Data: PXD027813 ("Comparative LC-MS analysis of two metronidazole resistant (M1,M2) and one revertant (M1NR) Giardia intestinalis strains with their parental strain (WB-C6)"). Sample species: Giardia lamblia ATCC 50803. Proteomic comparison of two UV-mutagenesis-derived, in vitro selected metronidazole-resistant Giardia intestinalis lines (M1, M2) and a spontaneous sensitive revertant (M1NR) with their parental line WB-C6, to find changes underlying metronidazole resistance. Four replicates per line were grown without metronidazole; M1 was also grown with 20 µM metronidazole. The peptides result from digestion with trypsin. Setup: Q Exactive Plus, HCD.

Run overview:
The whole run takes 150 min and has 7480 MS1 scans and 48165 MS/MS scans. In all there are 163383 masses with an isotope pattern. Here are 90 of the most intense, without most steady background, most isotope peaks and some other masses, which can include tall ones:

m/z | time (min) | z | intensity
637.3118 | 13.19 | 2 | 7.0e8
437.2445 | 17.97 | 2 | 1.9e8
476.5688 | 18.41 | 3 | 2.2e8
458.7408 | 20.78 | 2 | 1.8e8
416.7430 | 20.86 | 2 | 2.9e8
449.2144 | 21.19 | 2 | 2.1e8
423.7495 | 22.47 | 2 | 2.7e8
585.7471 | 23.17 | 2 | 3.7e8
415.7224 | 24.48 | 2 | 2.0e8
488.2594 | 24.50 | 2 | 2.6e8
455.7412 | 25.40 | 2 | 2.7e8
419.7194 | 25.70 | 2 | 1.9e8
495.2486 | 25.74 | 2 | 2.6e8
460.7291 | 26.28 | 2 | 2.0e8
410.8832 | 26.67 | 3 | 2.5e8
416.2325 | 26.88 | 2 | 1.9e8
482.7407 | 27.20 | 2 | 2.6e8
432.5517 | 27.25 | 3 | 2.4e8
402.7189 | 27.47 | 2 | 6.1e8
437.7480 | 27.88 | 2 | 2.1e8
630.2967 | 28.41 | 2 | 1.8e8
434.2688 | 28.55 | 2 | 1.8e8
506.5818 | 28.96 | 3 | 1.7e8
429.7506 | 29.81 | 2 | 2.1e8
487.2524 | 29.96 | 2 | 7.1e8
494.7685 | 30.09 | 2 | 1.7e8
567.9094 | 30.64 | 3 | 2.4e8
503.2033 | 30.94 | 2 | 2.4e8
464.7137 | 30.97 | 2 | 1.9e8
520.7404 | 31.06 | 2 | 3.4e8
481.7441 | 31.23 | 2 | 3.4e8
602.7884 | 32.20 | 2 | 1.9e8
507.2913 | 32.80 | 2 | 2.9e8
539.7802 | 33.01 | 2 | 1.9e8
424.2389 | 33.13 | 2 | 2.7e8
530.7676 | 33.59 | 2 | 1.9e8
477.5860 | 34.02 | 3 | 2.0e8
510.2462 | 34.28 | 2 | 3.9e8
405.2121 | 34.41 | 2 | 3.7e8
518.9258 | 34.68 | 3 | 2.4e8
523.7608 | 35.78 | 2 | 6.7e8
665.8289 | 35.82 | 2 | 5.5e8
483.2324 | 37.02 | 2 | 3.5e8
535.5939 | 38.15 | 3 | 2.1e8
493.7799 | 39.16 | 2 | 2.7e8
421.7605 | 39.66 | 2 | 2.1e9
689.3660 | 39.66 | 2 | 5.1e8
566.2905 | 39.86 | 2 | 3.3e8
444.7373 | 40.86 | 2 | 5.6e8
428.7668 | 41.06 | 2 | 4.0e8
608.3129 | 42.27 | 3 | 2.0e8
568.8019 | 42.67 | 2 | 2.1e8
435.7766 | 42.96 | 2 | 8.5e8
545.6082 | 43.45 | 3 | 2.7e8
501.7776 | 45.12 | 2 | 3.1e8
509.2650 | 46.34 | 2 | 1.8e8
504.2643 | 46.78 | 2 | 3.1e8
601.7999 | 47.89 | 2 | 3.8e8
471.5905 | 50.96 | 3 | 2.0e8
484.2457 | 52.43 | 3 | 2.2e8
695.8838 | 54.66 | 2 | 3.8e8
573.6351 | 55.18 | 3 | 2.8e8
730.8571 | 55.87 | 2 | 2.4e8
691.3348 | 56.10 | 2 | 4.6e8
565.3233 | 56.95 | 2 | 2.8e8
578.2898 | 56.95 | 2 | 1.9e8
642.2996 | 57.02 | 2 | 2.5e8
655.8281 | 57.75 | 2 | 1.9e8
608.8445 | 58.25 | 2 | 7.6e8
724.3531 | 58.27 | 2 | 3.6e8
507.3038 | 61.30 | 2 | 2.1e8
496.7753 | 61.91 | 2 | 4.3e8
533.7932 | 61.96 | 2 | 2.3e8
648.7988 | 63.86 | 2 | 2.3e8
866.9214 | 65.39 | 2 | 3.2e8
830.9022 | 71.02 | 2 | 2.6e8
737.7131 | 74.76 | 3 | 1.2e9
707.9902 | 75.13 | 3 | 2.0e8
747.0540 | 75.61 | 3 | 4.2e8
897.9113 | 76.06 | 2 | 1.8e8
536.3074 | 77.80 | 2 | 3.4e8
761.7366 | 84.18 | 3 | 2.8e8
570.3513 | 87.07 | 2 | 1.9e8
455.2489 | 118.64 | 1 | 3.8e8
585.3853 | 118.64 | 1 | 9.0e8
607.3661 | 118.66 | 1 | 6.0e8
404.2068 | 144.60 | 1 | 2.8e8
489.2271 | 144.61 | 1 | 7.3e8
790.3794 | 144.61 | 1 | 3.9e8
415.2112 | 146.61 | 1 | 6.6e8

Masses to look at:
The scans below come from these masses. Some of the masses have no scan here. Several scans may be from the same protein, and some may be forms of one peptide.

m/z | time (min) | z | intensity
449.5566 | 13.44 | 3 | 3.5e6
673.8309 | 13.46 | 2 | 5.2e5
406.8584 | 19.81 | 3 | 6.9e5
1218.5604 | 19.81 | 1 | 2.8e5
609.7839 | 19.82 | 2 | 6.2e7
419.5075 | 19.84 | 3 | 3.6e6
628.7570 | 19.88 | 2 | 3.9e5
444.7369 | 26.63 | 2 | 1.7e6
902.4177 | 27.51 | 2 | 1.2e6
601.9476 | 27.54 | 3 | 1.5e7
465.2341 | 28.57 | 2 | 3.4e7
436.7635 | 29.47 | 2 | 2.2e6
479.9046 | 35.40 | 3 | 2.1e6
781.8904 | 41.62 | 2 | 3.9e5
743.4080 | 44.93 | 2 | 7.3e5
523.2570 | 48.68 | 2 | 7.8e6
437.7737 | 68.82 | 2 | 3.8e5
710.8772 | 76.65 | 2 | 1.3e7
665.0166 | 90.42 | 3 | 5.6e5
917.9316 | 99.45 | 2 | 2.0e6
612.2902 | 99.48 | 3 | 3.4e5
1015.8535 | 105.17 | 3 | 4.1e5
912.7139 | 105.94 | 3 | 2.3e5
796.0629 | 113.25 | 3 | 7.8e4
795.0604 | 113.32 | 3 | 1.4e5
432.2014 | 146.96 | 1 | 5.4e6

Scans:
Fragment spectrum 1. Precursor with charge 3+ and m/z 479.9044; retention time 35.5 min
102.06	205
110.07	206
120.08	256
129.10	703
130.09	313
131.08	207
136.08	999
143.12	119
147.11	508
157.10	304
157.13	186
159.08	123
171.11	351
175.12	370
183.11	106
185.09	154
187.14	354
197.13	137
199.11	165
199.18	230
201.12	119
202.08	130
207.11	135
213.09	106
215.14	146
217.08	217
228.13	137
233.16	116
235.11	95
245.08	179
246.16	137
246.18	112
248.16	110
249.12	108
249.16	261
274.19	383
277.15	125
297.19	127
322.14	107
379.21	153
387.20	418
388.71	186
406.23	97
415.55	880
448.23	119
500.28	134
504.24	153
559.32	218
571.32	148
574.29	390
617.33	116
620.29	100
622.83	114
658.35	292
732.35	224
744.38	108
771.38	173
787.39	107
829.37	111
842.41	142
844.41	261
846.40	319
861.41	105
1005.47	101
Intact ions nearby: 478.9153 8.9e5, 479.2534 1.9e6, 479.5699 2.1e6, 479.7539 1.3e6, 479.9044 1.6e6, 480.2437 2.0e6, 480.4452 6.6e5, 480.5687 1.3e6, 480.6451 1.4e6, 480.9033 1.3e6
Top candidate: unassigned

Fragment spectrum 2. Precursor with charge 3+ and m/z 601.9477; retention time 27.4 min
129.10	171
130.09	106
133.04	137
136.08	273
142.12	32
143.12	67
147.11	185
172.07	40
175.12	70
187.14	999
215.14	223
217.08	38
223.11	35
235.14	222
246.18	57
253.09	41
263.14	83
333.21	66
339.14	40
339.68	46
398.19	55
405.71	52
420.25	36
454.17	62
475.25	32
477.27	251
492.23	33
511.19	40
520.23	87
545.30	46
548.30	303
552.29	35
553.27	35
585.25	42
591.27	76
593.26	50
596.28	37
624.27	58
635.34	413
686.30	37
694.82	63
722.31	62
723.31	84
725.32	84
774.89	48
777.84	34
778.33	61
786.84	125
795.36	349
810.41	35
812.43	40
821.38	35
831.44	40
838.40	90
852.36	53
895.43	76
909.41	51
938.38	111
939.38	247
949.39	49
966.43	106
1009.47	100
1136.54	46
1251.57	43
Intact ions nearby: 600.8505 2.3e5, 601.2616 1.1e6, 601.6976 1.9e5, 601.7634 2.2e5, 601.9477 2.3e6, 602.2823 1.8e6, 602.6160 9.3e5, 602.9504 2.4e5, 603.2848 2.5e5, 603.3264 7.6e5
Top candidate: TLSNHDGLGNC[+57.0215]SAGSSVK 0.99
Assigned peaks: 129.10 y1-H2O; 130.09 y1-NH3; 133.04 immonium C(cam); 147.11 y1; 172.07 int. GN; 187.14 a2; 215.14 b2; 246.18 y2; 253.09 int. HD; 333.21 y3; 339.14 int. SNH; 398.19 y8²⁺; 420.25 y4; 454.17 int. SNHD; 477.27 y5; 548.30 y6; 553.27 b5; 585.25 b11²⁺; 635.34 y7; 686.30 y14-NH3²⁺; 694.82 y14²⁺; 725.32 b7; 786.84 y16-NH3²⁺; 810.41 a8; 821.38 b8-NH3; 838.40 b8; 895.43 b9; 909.41 y9; 966.43 y10; 1009.47 b10; 1136.54 y12; 1251.57 y13
Likely interfering peptide: VYSEMAGQC[+57.0215]R, 2+, precursor 600.76. Ions: 175.12 y1; 263.14 b2; 520.23 y4; 591.27 y5; 722.31 y6; 938.38 y8

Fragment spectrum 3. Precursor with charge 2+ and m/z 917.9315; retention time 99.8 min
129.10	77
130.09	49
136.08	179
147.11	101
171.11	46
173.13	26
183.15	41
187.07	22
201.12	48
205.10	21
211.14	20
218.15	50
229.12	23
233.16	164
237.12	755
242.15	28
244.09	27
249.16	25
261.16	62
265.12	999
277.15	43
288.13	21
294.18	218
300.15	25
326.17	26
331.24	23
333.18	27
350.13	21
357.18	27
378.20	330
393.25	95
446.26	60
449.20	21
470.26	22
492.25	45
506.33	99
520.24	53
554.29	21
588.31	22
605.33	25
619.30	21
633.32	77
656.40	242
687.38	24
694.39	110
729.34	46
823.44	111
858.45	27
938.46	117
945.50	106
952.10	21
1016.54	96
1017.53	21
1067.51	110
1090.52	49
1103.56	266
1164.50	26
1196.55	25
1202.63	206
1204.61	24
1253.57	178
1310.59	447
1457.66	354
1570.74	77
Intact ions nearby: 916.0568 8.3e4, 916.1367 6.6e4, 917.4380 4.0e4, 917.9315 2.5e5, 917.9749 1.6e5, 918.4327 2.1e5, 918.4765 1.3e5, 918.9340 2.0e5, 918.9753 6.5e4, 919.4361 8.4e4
Top candidate: TYLFGGEEDEGMLVFK 0.99
Assigned peaks: 129.10 y1-H2O; 130.09 y1-NH3; 136.08 immonium Y; 147.11 y1; 187.07 int. GE; 205.10 int. FG; 233.16 int. LF-CO; 237.12 a2; 244.09 int. GGE; 261.16 int. LF; 265.12 b2; 277.15 y2-NH3; 294.18 y2; 378.20 b3; 393.25 y3; 506.33 y4; 694.39 y6; 729.34 y13²⁺; 823.44 y7; 938.46 y8; 1067.51 y9; 1196.55 y10; 1253.57 y11; 1310.59 y12; 1457.66 y13; 1570.74 y14

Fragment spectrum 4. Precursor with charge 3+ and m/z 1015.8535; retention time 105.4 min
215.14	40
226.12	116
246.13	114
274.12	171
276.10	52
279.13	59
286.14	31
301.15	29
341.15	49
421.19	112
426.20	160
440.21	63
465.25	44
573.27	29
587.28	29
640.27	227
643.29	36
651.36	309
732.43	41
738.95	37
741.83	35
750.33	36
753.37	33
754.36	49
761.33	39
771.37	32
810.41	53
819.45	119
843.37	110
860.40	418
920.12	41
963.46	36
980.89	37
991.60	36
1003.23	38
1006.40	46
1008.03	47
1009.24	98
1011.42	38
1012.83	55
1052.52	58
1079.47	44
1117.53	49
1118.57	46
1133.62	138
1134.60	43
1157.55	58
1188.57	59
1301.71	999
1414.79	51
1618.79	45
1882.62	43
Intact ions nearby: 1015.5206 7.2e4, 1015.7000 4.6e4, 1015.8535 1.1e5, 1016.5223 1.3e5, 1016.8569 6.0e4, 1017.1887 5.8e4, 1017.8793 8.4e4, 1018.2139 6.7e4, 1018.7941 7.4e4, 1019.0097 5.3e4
Top candidate: C[+57.0215]IFPENVPAGAEMTLIPAGGSISGTVNTLK via the M+1 peak 0.90
Assigned peaks: 215.14 int. TL; 226.12 int. PAG; 246.13 a2; 274.12 b2; 341.15 int. PEN; 421.19 b3; 426.20 int. PAGAE; 440.21 int. PENV; 651.36 y14²⁺; 732.43 y7; 761.33 b6; 819.45 y8; 843.37 b7-NH3; 860.40 b7; 1133.62 y12; 1301.71 y14; 1414.79 y15

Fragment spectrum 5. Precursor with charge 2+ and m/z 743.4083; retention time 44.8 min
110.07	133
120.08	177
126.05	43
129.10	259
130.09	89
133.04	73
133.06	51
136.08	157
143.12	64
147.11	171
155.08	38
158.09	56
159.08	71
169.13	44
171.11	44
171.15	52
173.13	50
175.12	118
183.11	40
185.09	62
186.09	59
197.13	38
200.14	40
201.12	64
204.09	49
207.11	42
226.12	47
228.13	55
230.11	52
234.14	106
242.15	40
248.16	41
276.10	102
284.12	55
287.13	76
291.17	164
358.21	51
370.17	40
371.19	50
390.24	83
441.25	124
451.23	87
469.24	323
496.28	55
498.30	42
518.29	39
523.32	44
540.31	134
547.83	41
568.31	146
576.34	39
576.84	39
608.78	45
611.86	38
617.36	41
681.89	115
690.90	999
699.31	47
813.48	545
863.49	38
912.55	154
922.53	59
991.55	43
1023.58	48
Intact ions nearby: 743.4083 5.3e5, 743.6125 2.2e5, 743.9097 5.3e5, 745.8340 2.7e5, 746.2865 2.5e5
Top candidate: TGAGVM[+57.0215]VPVVQVGSK 0.65; else [+57.0215]-TGAGVMVPVVQVGSK 0.05
These differ only in where the modification sits.
Assigned peaks (top candidate): 129.10 y1-H2O; 130.09 y1-NH3; 147.11 y1; 159.08 b2; 186.09 int. GAG; 228.13 int. AGV; 230.11 b3; 234.14 y2; 287.13 b4; 291.17 y3; 390.24 y4; 518.29 y5; 523.32 int. PVVQV; 617.36 y6; 813.48 y8; 912.55 y9

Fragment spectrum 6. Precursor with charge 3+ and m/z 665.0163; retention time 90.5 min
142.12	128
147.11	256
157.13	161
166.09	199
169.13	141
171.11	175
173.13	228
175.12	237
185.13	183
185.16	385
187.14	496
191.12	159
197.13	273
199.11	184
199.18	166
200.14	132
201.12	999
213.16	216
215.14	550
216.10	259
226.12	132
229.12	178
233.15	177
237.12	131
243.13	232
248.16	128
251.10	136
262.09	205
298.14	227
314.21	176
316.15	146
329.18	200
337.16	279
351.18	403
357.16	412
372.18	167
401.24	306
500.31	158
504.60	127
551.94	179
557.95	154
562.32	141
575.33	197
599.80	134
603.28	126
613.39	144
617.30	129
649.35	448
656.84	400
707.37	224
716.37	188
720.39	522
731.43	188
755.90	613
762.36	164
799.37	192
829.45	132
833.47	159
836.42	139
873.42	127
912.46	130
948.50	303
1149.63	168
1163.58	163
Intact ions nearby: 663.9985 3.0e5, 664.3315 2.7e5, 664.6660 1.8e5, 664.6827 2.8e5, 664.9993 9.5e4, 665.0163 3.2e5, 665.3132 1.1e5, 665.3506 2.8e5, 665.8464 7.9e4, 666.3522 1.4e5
Top candidate: unidentified

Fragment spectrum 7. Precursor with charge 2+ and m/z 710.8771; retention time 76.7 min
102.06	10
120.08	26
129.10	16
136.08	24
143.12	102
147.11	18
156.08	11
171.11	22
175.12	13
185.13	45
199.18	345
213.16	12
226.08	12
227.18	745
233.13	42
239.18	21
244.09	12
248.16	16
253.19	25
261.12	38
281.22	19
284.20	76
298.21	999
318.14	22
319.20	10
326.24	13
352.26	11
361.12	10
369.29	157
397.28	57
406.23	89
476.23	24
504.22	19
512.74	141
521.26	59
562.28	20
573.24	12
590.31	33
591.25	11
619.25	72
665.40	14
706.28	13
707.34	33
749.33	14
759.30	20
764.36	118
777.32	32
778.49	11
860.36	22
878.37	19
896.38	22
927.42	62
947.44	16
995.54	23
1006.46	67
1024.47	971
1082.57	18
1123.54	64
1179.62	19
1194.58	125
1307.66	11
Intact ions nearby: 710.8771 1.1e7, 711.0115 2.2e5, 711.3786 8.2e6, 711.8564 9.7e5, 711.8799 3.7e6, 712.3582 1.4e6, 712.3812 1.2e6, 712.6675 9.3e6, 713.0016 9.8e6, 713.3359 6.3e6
Top candidate: ILAVPYGWDSATK 0.95
Assigned peaks: 129.10 y1-H2O; 136.08 immonium Y; 143.12 int. AV-CO; 147.11 y1; 171.11 int. AV; 185.13 int. LA; 199.18 a2; 227.18 b2; 233.13 int. PY-CO; 248.16 y2; 261.12 int. PY; 284.20 int. LAV; 298.21 b3; 318.14 int. PYG; 319.20 y3; 369.29 a4; 397.28 b4; 406.23 y4; 504.22 int. PYGW; 512.74 y9²⁺; 521.26 y5; 562.28 y10²⁺; 619.25 int. PYGWD; 706.28 int. PYGWDS; 707.34 y6; 764.36 y7; 927.42 y8; 1006.46 y9-H2O; 1024.47 y9; 1123.54 y10; 1194.58 y11; 1307.66 y12

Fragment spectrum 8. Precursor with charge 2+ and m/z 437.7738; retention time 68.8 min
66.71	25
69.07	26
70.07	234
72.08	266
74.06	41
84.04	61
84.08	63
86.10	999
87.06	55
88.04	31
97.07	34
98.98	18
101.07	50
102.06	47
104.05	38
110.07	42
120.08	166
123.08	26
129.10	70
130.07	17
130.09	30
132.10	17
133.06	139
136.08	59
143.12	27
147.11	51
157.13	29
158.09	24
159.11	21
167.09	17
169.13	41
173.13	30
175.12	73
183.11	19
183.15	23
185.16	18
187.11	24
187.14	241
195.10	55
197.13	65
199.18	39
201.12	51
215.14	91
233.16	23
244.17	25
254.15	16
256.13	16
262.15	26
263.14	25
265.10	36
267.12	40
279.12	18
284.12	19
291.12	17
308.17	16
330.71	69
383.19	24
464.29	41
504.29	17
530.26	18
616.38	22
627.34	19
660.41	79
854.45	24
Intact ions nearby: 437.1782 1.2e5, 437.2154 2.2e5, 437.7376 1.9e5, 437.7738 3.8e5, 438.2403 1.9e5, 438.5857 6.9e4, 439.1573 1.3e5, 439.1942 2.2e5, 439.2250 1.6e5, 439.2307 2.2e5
Top candidate: TLPVFGLK 0.85
Assigned peaks: 70.07 immonium P; 72.08 immonium V; 74.06 a1; 84.08 immonium K-NH3; 86.10 immonium L/I; 120.08 immonium F; 129.10 y1-H2O; 130.09 y1-NH3; 147.11 y1; 187.14 a2; 197.13 b2-H2O; 215.14 b2; 330.71 y6²⁺; 464.29 y4; 660.41 y6

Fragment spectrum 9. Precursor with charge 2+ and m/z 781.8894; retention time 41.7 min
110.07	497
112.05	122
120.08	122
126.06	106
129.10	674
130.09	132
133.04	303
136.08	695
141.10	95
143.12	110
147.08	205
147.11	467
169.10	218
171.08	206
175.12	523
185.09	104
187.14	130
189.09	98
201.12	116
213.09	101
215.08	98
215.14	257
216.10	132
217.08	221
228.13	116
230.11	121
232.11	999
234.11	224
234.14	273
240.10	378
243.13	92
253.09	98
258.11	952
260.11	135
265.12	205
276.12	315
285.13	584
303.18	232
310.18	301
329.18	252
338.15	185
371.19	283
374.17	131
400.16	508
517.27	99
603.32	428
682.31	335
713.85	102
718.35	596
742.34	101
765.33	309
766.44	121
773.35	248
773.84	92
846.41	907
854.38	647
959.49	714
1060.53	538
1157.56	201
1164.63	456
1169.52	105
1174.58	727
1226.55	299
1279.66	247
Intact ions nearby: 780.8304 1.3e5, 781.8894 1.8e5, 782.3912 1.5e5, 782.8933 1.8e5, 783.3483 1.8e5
Top candidate: SSTLNTLQDSNVQR 0.98
Assigned peaks: 147.08 a2; 175.12 y1; 258.11 b3-H2O; 276.12 b3; 303.18 y2; 329.18 int. TLN; 371.19 b4-H2O; 603.32 y5; 718.35 y6; 846.41 y7; 959.49 y8; 1060.53 y9; 1157.56 y10-NH3; 1174.58 y10

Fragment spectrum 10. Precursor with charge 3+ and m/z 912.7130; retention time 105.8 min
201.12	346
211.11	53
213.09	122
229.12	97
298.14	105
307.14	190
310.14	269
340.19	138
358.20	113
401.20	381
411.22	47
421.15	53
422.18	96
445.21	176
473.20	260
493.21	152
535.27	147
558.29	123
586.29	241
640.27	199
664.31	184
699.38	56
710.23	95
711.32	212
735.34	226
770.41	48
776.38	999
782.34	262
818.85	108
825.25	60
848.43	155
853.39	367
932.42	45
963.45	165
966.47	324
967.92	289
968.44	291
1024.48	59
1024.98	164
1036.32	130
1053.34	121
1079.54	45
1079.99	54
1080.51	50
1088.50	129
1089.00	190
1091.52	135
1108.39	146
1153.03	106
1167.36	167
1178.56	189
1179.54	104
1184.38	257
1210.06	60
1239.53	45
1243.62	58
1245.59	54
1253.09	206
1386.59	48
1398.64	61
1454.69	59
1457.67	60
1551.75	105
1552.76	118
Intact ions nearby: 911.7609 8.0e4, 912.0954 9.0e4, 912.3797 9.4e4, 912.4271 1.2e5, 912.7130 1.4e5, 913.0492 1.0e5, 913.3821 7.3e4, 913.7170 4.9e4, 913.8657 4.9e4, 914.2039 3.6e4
Top candidate: PC[+57.0215]YC[+57.0215]EDNGGMPPDYIIAAAFGEC[+57.0215]K via the M+1 peak 0.99
Assigned peaks: 307.14 y2; 310.14 int. PPD; 421.15 b3; 473.20 int. PPDY; 493.21 y4; 586.29 int. PPDYI; 640.27 y5; 710.23 b5; 711.32 y6; 776.38 y14²⁺; 782.34 y7; 825.25 b6; 853.39 y8; 966.47 y9; 1036.32 b9-NH3; 1053.34 b9; 1079.54 y10; 1167.36 b10-NH3; 1184.38 b10; 1239.53 y22²⁺; 1454.69 y13; 1551.75 y14; 1552.76 y14 13C

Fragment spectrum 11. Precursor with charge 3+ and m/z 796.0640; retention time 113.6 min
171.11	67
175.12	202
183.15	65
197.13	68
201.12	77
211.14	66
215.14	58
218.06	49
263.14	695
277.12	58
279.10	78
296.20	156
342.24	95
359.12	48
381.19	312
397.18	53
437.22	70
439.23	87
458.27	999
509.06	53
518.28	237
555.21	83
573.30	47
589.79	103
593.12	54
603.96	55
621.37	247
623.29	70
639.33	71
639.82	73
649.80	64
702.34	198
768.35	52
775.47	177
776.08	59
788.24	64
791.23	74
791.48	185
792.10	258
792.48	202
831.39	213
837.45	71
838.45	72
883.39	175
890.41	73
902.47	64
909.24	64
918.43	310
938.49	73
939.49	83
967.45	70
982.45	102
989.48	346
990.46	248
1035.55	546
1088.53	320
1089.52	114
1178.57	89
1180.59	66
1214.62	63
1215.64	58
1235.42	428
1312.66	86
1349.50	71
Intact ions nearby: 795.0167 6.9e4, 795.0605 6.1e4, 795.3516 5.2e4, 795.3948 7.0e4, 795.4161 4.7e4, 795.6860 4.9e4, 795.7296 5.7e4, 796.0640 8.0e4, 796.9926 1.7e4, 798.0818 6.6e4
Top candidate: YDFEQSLVITVVASEEDPSVR via the M+3 peak 0.99
Assigned peaks: 175.12 y1; 279.10 b2; 458.27 y4; 555.21 b4; 573.30 y5; 702.34 y6; 831.39 y7; 883.39 b7; 918.43 y8; 982.45 b8; 1088.53 y10; 1178.57 b10-H2O

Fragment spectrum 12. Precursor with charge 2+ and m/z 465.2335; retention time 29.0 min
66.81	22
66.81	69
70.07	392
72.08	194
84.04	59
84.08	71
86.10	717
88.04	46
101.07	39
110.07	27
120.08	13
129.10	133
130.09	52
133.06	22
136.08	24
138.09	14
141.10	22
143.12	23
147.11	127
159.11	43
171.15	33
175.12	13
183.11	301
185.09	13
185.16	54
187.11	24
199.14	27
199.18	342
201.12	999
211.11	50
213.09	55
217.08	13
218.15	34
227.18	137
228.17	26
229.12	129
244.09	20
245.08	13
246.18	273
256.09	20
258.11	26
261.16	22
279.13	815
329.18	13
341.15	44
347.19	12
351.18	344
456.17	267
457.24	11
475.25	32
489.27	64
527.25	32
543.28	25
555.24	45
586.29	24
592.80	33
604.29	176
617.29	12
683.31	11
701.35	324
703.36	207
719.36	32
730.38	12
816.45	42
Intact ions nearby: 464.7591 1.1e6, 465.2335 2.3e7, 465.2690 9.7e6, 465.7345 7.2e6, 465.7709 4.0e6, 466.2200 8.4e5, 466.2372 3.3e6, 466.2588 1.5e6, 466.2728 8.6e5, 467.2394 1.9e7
Top candidate: DLPDQDVK 0.99
Assigned peaks: 70.07 immonium P; 72.08 immonium V; 84.04 immonium Q-NH3; 84.08 immonium K-NH3; 86.10 immonium L/I; 88.04 a1; 101.07 immonium Q; 129.10 y1-H2O; 130.09 y1-NH3; 147.11 y1; 185.09 int. PD-CO; 201.12 a2; 211.11 b2-H2O; 213.09 int. PD; 228.17 y2-H2O; 229.12 b2; 244.09 int. DQ; 246.18 y2; 341.15 int. PDQ; 351.18 y6²⁺; 456.17 int. PDQD; 489.27 y4; 555.24 int. PDQDV; 586.29 y5-H2O; 604.29 y5; 701.35 y6

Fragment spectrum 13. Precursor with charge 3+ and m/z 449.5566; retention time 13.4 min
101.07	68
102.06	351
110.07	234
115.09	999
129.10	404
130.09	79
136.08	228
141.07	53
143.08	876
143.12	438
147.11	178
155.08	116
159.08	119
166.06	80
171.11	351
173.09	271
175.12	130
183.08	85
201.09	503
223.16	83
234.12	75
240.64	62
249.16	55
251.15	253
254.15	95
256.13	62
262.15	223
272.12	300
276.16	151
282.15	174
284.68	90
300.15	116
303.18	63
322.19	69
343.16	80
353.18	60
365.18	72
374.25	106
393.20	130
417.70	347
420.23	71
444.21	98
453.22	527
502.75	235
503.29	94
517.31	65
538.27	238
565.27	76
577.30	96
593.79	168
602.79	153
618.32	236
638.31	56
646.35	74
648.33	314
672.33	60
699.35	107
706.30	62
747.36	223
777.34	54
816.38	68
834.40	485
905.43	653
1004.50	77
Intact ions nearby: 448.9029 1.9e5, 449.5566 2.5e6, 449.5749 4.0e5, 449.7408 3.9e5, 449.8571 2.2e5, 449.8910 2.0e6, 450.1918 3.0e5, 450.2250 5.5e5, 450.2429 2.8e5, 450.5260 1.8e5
Top candidate: AAEAVASEDEARK 0.99
Assigned peaks: 102.06 immonium E; 115.09 a2; 129.10 y1-H2O; 130.09 y1-NH3; 141.07 int. AS-H2O; 143.08 b2; 143.12 int. AV-CO; 147.11 y1; 159.08 int. AS; 171.11 int. AV; 173.09 int. AE-CO; 183.08 int. AE-H2O; 201.09 int. AE; 272.12 b3; 282.15 int. EAV-H2O; 300.15 int. EAV; 343.16 b4; 365.18 y6-H2O²⁺; 374.25 y3; 417.70 y7²⁺; 444.21 y8-H2O²⁺; 453.22 y8²⁺; 502.75 y9²⁺; 503.29 y4; 538.27 y10²⁺; 593.79 y11-H2O²⁺; 602.79 y11²⁺; 618.32 y5; 638.31 y12²⁺; 747.36 y6; 816.38 y7-H2O; 834.40 y7; 905.43 y8; 1004.50 y9

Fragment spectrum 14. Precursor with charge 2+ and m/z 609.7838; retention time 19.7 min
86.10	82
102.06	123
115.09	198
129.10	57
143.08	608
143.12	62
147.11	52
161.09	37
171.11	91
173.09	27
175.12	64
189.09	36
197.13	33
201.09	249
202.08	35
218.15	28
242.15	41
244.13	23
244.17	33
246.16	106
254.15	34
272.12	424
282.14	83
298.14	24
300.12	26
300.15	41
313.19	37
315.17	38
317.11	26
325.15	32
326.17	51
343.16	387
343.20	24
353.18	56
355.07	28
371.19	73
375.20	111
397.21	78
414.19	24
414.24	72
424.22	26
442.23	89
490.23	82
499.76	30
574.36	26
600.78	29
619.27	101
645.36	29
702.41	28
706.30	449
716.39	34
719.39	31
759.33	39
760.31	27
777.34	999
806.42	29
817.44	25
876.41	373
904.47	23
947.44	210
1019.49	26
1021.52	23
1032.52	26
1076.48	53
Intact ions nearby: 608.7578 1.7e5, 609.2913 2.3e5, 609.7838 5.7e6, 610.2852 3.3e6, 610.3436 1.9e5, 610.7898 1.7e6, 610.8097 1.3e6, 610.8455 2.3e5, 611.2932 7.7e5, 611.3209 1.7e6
Compared with scan 13, the neutral mass is about 128.09 Da lighter. The peaks in common include that scan's b2, b3 and b4. Shifted by that mass: that scan's y3 to 246.16 (y2 here), y4 to 375.20 (y3 here), y5 to 490.23 (y4 here), y6 to 619.27 (y5 here), y7 to 706.30 (y6 here).
Top candidate: AAEAVASEDEAR 0.99
Assigned peaks: 102.06 immonium E; 115.09 a2; 143.08 b2; 143.12 int. AV-CO; 171.11 int. AV; 173.09 int. AE-CO; 175.12 y1; 201.09 int. AE; 242.15 int. AVA; 244.13 a3; 246.16 y2; 272.12 b3; 282.14 int. EAV-H2O; 300.15 int. EAV; 315.17 a4; 325.15 b4-H2O; 343.16 b4; 371.19 int. AEAV; 375.20 y3; 424.22 b5-H2O; 442.23 b5; 490.23 y4; 600.78 precursor-H2O²⁺; 619.27 y5; 706.30 y6; 759.33 y7-H2O; 760.31 y7-NH3; 777.34 y7; 876.41 y8; 947.44 y9; 1076.48 y10

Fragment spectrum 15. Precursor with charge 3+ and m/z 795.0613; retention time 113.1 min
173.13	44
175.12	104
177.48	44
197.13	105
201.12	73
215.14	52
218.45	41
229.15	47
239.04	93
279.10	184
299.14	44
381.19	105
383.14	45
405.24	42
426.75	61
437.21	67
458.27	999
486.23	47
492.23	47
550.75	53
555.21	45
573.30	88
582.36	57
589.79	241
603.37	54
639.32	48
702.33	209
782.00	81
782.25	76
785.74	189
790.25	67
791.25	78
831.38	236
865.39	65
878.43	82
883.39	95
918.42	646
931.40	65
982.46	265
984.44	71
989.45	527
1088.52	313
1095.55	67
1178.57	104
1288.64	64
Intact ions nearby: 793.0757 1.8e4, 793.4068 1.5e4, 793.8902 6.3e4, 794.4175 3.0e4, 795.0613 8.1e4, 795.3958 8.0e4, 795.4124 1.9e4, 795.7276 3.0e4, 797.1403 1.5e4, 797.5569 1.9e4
Top candidate: YDFEQSLVITVVASEEDPSVR 0.99
Assigned peaks: 173.13 int. SL-CO; 175.12 y1; 197.13 int. IT-H2O; 201.12 int. SL; 215.14 int. IT; 279.10 b2; 458.27 y4; 486.23 y9-H2O²⁺; 555.21 b4; 573.30 y5; 702.33 y6; 831.38 y7; 883.39 b7; 918.42 y8; 982.46 b8; 989.45 y9; 1088.52 y10; 1095.55 b9; 1178.57 b10-H2O; 1288.64 y12

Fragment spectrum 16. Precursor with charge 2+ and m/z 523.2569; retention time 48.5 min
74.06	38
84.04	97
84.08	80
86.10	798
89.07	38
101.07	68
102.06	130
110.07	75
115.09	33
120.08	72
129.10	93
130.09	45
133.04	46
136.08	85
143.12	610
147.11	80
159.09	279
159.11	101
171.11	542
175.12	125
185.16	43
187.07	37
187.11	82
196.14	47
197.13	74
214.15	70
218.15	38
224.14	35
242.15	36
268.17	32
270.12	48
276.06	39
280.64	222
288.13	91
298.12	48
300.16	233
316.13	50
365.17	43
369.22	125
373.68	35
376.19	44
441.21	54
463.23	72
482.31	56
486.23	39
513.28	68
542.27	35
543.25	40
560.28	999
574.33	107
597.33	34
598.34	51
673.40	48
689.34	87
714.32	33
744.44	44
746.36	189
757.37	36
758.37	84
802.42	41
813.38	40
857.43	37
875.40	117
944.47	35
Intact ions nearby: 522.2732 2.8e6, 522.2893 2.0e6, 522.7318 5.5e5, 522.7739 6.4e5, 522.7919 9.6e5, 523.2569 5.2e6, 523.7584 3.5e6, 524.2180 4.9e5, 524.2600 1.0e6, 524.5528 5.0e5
Top candidate: GIEWPSGGSR 0.99
Assigned peaks: 84.04 immonium E-H2O; 86.10 immonium L/I; 102.06 immonium E; 143.12 a2; 159.09 immonium W; 171.11 b2; 175.12 y1; 280.64 y6²⁺; 288.13 int. EW-CO; 298.12 int. EW-H2O; 300.16 b3; 316.13 int. EW; 365.17 y7-NH3²⁺; 373.68 y7²⁺; 376.19 y4; 463.23 y5; 486.23 b4; 542.27 y6-H2O; 543.25 y6-NH3; 560.28 y6; 746.36 y7; 875.40 y8
Likely interfering peptide: VSVC[+57.0215]DIPPR, 2+, precursor 521.77. Ions: 187.11 b2; 369.22 y3; 482.31 y4; 597.33 y5; 757.37 y6

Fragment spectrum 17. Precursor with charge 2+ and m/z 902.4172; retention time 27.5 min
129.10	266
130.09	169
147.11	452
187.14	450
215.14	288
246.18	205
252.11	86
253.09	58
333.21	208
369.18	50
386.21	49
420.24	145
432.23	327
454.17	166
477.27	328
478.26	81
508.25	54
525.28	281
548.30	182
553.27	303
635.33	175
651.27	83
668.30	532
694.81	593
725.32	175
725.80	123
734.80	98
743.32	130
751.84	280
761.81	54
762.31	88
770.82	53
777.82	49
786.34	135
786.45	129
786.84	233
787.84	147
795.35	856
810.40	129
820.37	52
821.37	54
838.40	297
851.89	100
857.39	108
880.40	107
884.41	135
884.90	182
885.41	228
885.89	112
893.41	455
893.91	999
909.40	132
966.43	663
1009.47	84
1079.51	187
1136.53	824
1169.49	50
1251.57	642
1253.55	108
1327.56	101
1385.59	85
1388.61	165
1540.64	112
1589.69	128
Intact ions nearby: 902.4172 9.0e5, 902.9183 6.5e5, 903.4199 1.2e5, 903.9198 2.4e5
Same neutral mass as scan 2, in a different charge state and at about the same time. Recurring here: scan 2's y5, y6, y7, y9, y10, y12, y13 and y14²⁺.
Top candidate: TLSNHDGLGNC[+57.0215]SAGSSVK 0.99
Assigned peaks: 129.10 y1-H2O; 130.09 y1-NH3; 147.11 y1; 187.14 a2; 215.14 b2; 246.18 y2; 252.11 int. NH; 253.09 int. HD; 333.21 y3; 420.24 y4; 454.17 int. SNHD; 477.27 y5; 525.28 a5; 548.30 y6; 553.27 b5; 635.33 y7; 651.27 b6-NH3; 668.30 b6; 694.81 y14²⁺; 725.32 b7; 743.32 y15-NH3²⁺; 751.84 y15²⁺; 770.82 b16-H2O²⁺; 786.34 y16-H2O²⁺; 786.84 y16-NH3²⁺; 795.35 y8; 820.37 b17-H2O²⁺; 821.37 b8-NH3; 838.40 b8; 851.89 y17²⁺; 893.41 precursor-H2O²⁺; 893.91 precursor-NH3²⁺; 909.40 y9; 966.43 y10; 1009.47 b10; 1079.51 y11; 1136.53 y12; 1169.49 b11; 1251.57 y13; 1327.56 b13; 1388.61 y14; 1540.64 b16-H2O; 1589.69 y16

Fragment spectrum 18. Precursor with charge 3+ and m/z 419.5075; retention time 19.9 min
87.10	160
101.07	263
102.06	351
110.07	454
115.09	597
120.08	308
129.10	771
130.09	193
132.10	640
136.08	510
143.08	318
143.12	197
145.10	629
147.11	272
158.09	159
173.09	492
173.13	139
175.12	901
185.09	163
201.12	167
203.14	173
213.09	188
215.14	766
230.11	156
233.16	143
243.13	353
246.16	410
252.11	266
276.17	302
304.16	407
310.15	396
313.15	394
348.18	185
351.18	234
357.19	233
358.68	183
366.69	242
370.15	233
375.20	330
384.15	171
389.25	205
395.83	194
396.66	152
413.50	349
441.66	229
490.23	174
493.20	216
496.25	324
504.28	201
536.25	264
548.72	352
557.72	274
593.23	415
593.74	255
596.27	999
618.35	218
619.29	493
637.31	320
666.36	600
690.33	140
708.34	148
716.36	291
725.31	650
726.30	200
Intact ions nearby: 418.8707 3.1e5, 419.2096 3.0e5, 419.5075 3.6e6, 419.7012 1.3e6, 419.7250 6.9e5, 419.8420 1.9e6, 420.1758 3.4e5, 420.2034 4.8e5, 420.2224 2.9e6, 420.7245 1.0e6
Relative to scan 14, this peptide measures about 37.95 Da heavier. Recurring here: that scan's b2, y1, y2, y3 and y4.
Top candidate: AAEAVASEDEAR + a calcium ion in place of two protons (+37.947 Da) (site open) 0.90
Assigned peaks: 102.06 immonium E; 115.09 a2; 143.08 b2; 158.09 y1-NH3; 175.12 y1; 246.16 y2; 357.19 y3-H2O; 375.20 y3; 395.83 y11³⁺; 413.50 precursor-H2O³⁺; 490.23 y4; 493.20 y9²⁺; 548.72 y10-H2O²⁺; 557.72 y10²⁺; 593.23 y11²⁺

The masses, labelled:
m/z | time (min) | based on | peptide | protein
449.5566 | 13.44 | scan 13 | AAEAVASEDEARK | Uncharacterized protein (A8BFE9)
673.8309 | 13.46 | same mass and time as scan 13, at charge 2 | AAEAVASEDEARK | Uncharacterized protein (A8BFE9)
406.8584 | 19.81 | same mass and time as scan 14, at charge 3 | AAEAVASEDEAR | Uncharacterized protein (A8BFE9)
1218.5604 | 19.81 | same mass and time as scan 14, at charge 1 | AAEAVASEDEAR | Uncharacterized protein (A8BFE9)
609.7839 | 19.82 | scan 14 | AAEAVASEDEAR | Uncharacterized protein (A8BFE9)
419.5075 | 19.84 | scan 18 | AAEAVASEDEAR plus a calcium ion in place of two protons (+37.947 Da), site not determined | Uncharacterized protein (A8BFE9)
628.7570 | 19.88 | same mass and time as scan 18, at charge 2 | AAEAVASEDEAR, carrying a calcium ion in place of two protons (+37.947 Da) at an undetermined site | Uncharacterized protein (A8BFE9)
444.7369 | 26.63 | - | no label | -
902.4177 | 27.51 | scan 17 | TLSNHDGLGNC[+57.0215]SAGSSVK | Seven transmembrane protein 1 (A8BZB0)
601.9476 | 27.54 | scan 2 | TLSNHDGLGNC[+57.0215]SAGSSVK | Seven transmembrane protein 1 (A8BZB0)
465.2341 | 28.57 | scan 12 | DLPDQDVK | Seven transmembrane protein 1 (A8BZB0)
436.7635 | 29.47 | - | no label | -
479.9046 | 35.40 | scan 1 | no label | -
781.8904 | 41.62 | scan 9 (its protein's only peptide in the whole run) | SSTLNTLQDSNVQR | Uncharacterized protein (D3KGL0) (rests on one peptide)
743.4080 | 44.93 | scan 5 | TGAGVM[+57.0215]VPVVQVGSK (uncertain) | Uncharacterized protein (A8BFE9), if the peptide is right
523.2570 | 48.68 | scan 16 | GIEWPSGGSR | Uncharacterized protein (A8BFE9)
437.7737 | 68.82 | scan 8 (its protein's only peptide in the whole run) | TLPVFGLK | tRNA (32-2'-O)-methyltransferase regulator THADA-like C-terminal TPR repeats region domain-containing protein (D3KGQ7) (rests on one peptide)
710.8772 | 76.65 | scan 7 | ILAVPYGWDSATK | Uncharacterized protein (A8BFE9)
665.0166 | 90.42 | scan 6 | no label | -
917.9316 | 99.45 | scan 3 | TYLFGGEEDEGMLVFK | Uncharacterized protein (A8BFE9)
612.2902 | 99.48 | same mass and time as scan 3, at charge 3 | TYLFGGEEDEGMLVFK | Uncharacterized protein (A8BFE9)
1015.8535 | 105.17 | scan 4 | C[+57.0215]IFPENVPAGAEMTLIPAGGSISGTVNTLK via the M+1 peak | Uncharacterized protein (A8BFE9)
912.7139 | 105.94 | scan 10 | PC[+57.0215]YC[+57.0215]EDNGGMPPDYIIAAAFGEC[+57.0215]K via the M+1 peak | Seven transmembrane protein 1 (A8BZB0)
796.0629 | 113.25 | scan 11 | YDFEQSLVITVVASEEDPSVR via the M+3 peak | Uncharacterized protein (A8BFE9)
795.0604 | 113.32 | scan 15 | YDFEQSLVITVVASEEDPSVR | Uncharacterized protein (A8BFE9)
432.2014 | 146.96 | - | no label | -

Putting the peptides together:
- Scans 2, 10, 12 and 17: 3 peptides of Seven transmembrane protein 1 (GL50803_008044, A8BZB0). These scans cover residues 2-25, 121-128 and 168-185 of its 318 residues.
- Scans 3, 4, 7, 11, 13, 14, 15, 16 and 18: 7 peptides of Uncharacterized protein (GL50803_0011354, A8BFE9). These scans cover residues 66-94, 99-111, 190-240 and 243-252 of its 281 residues. Scan 5 may belong here too.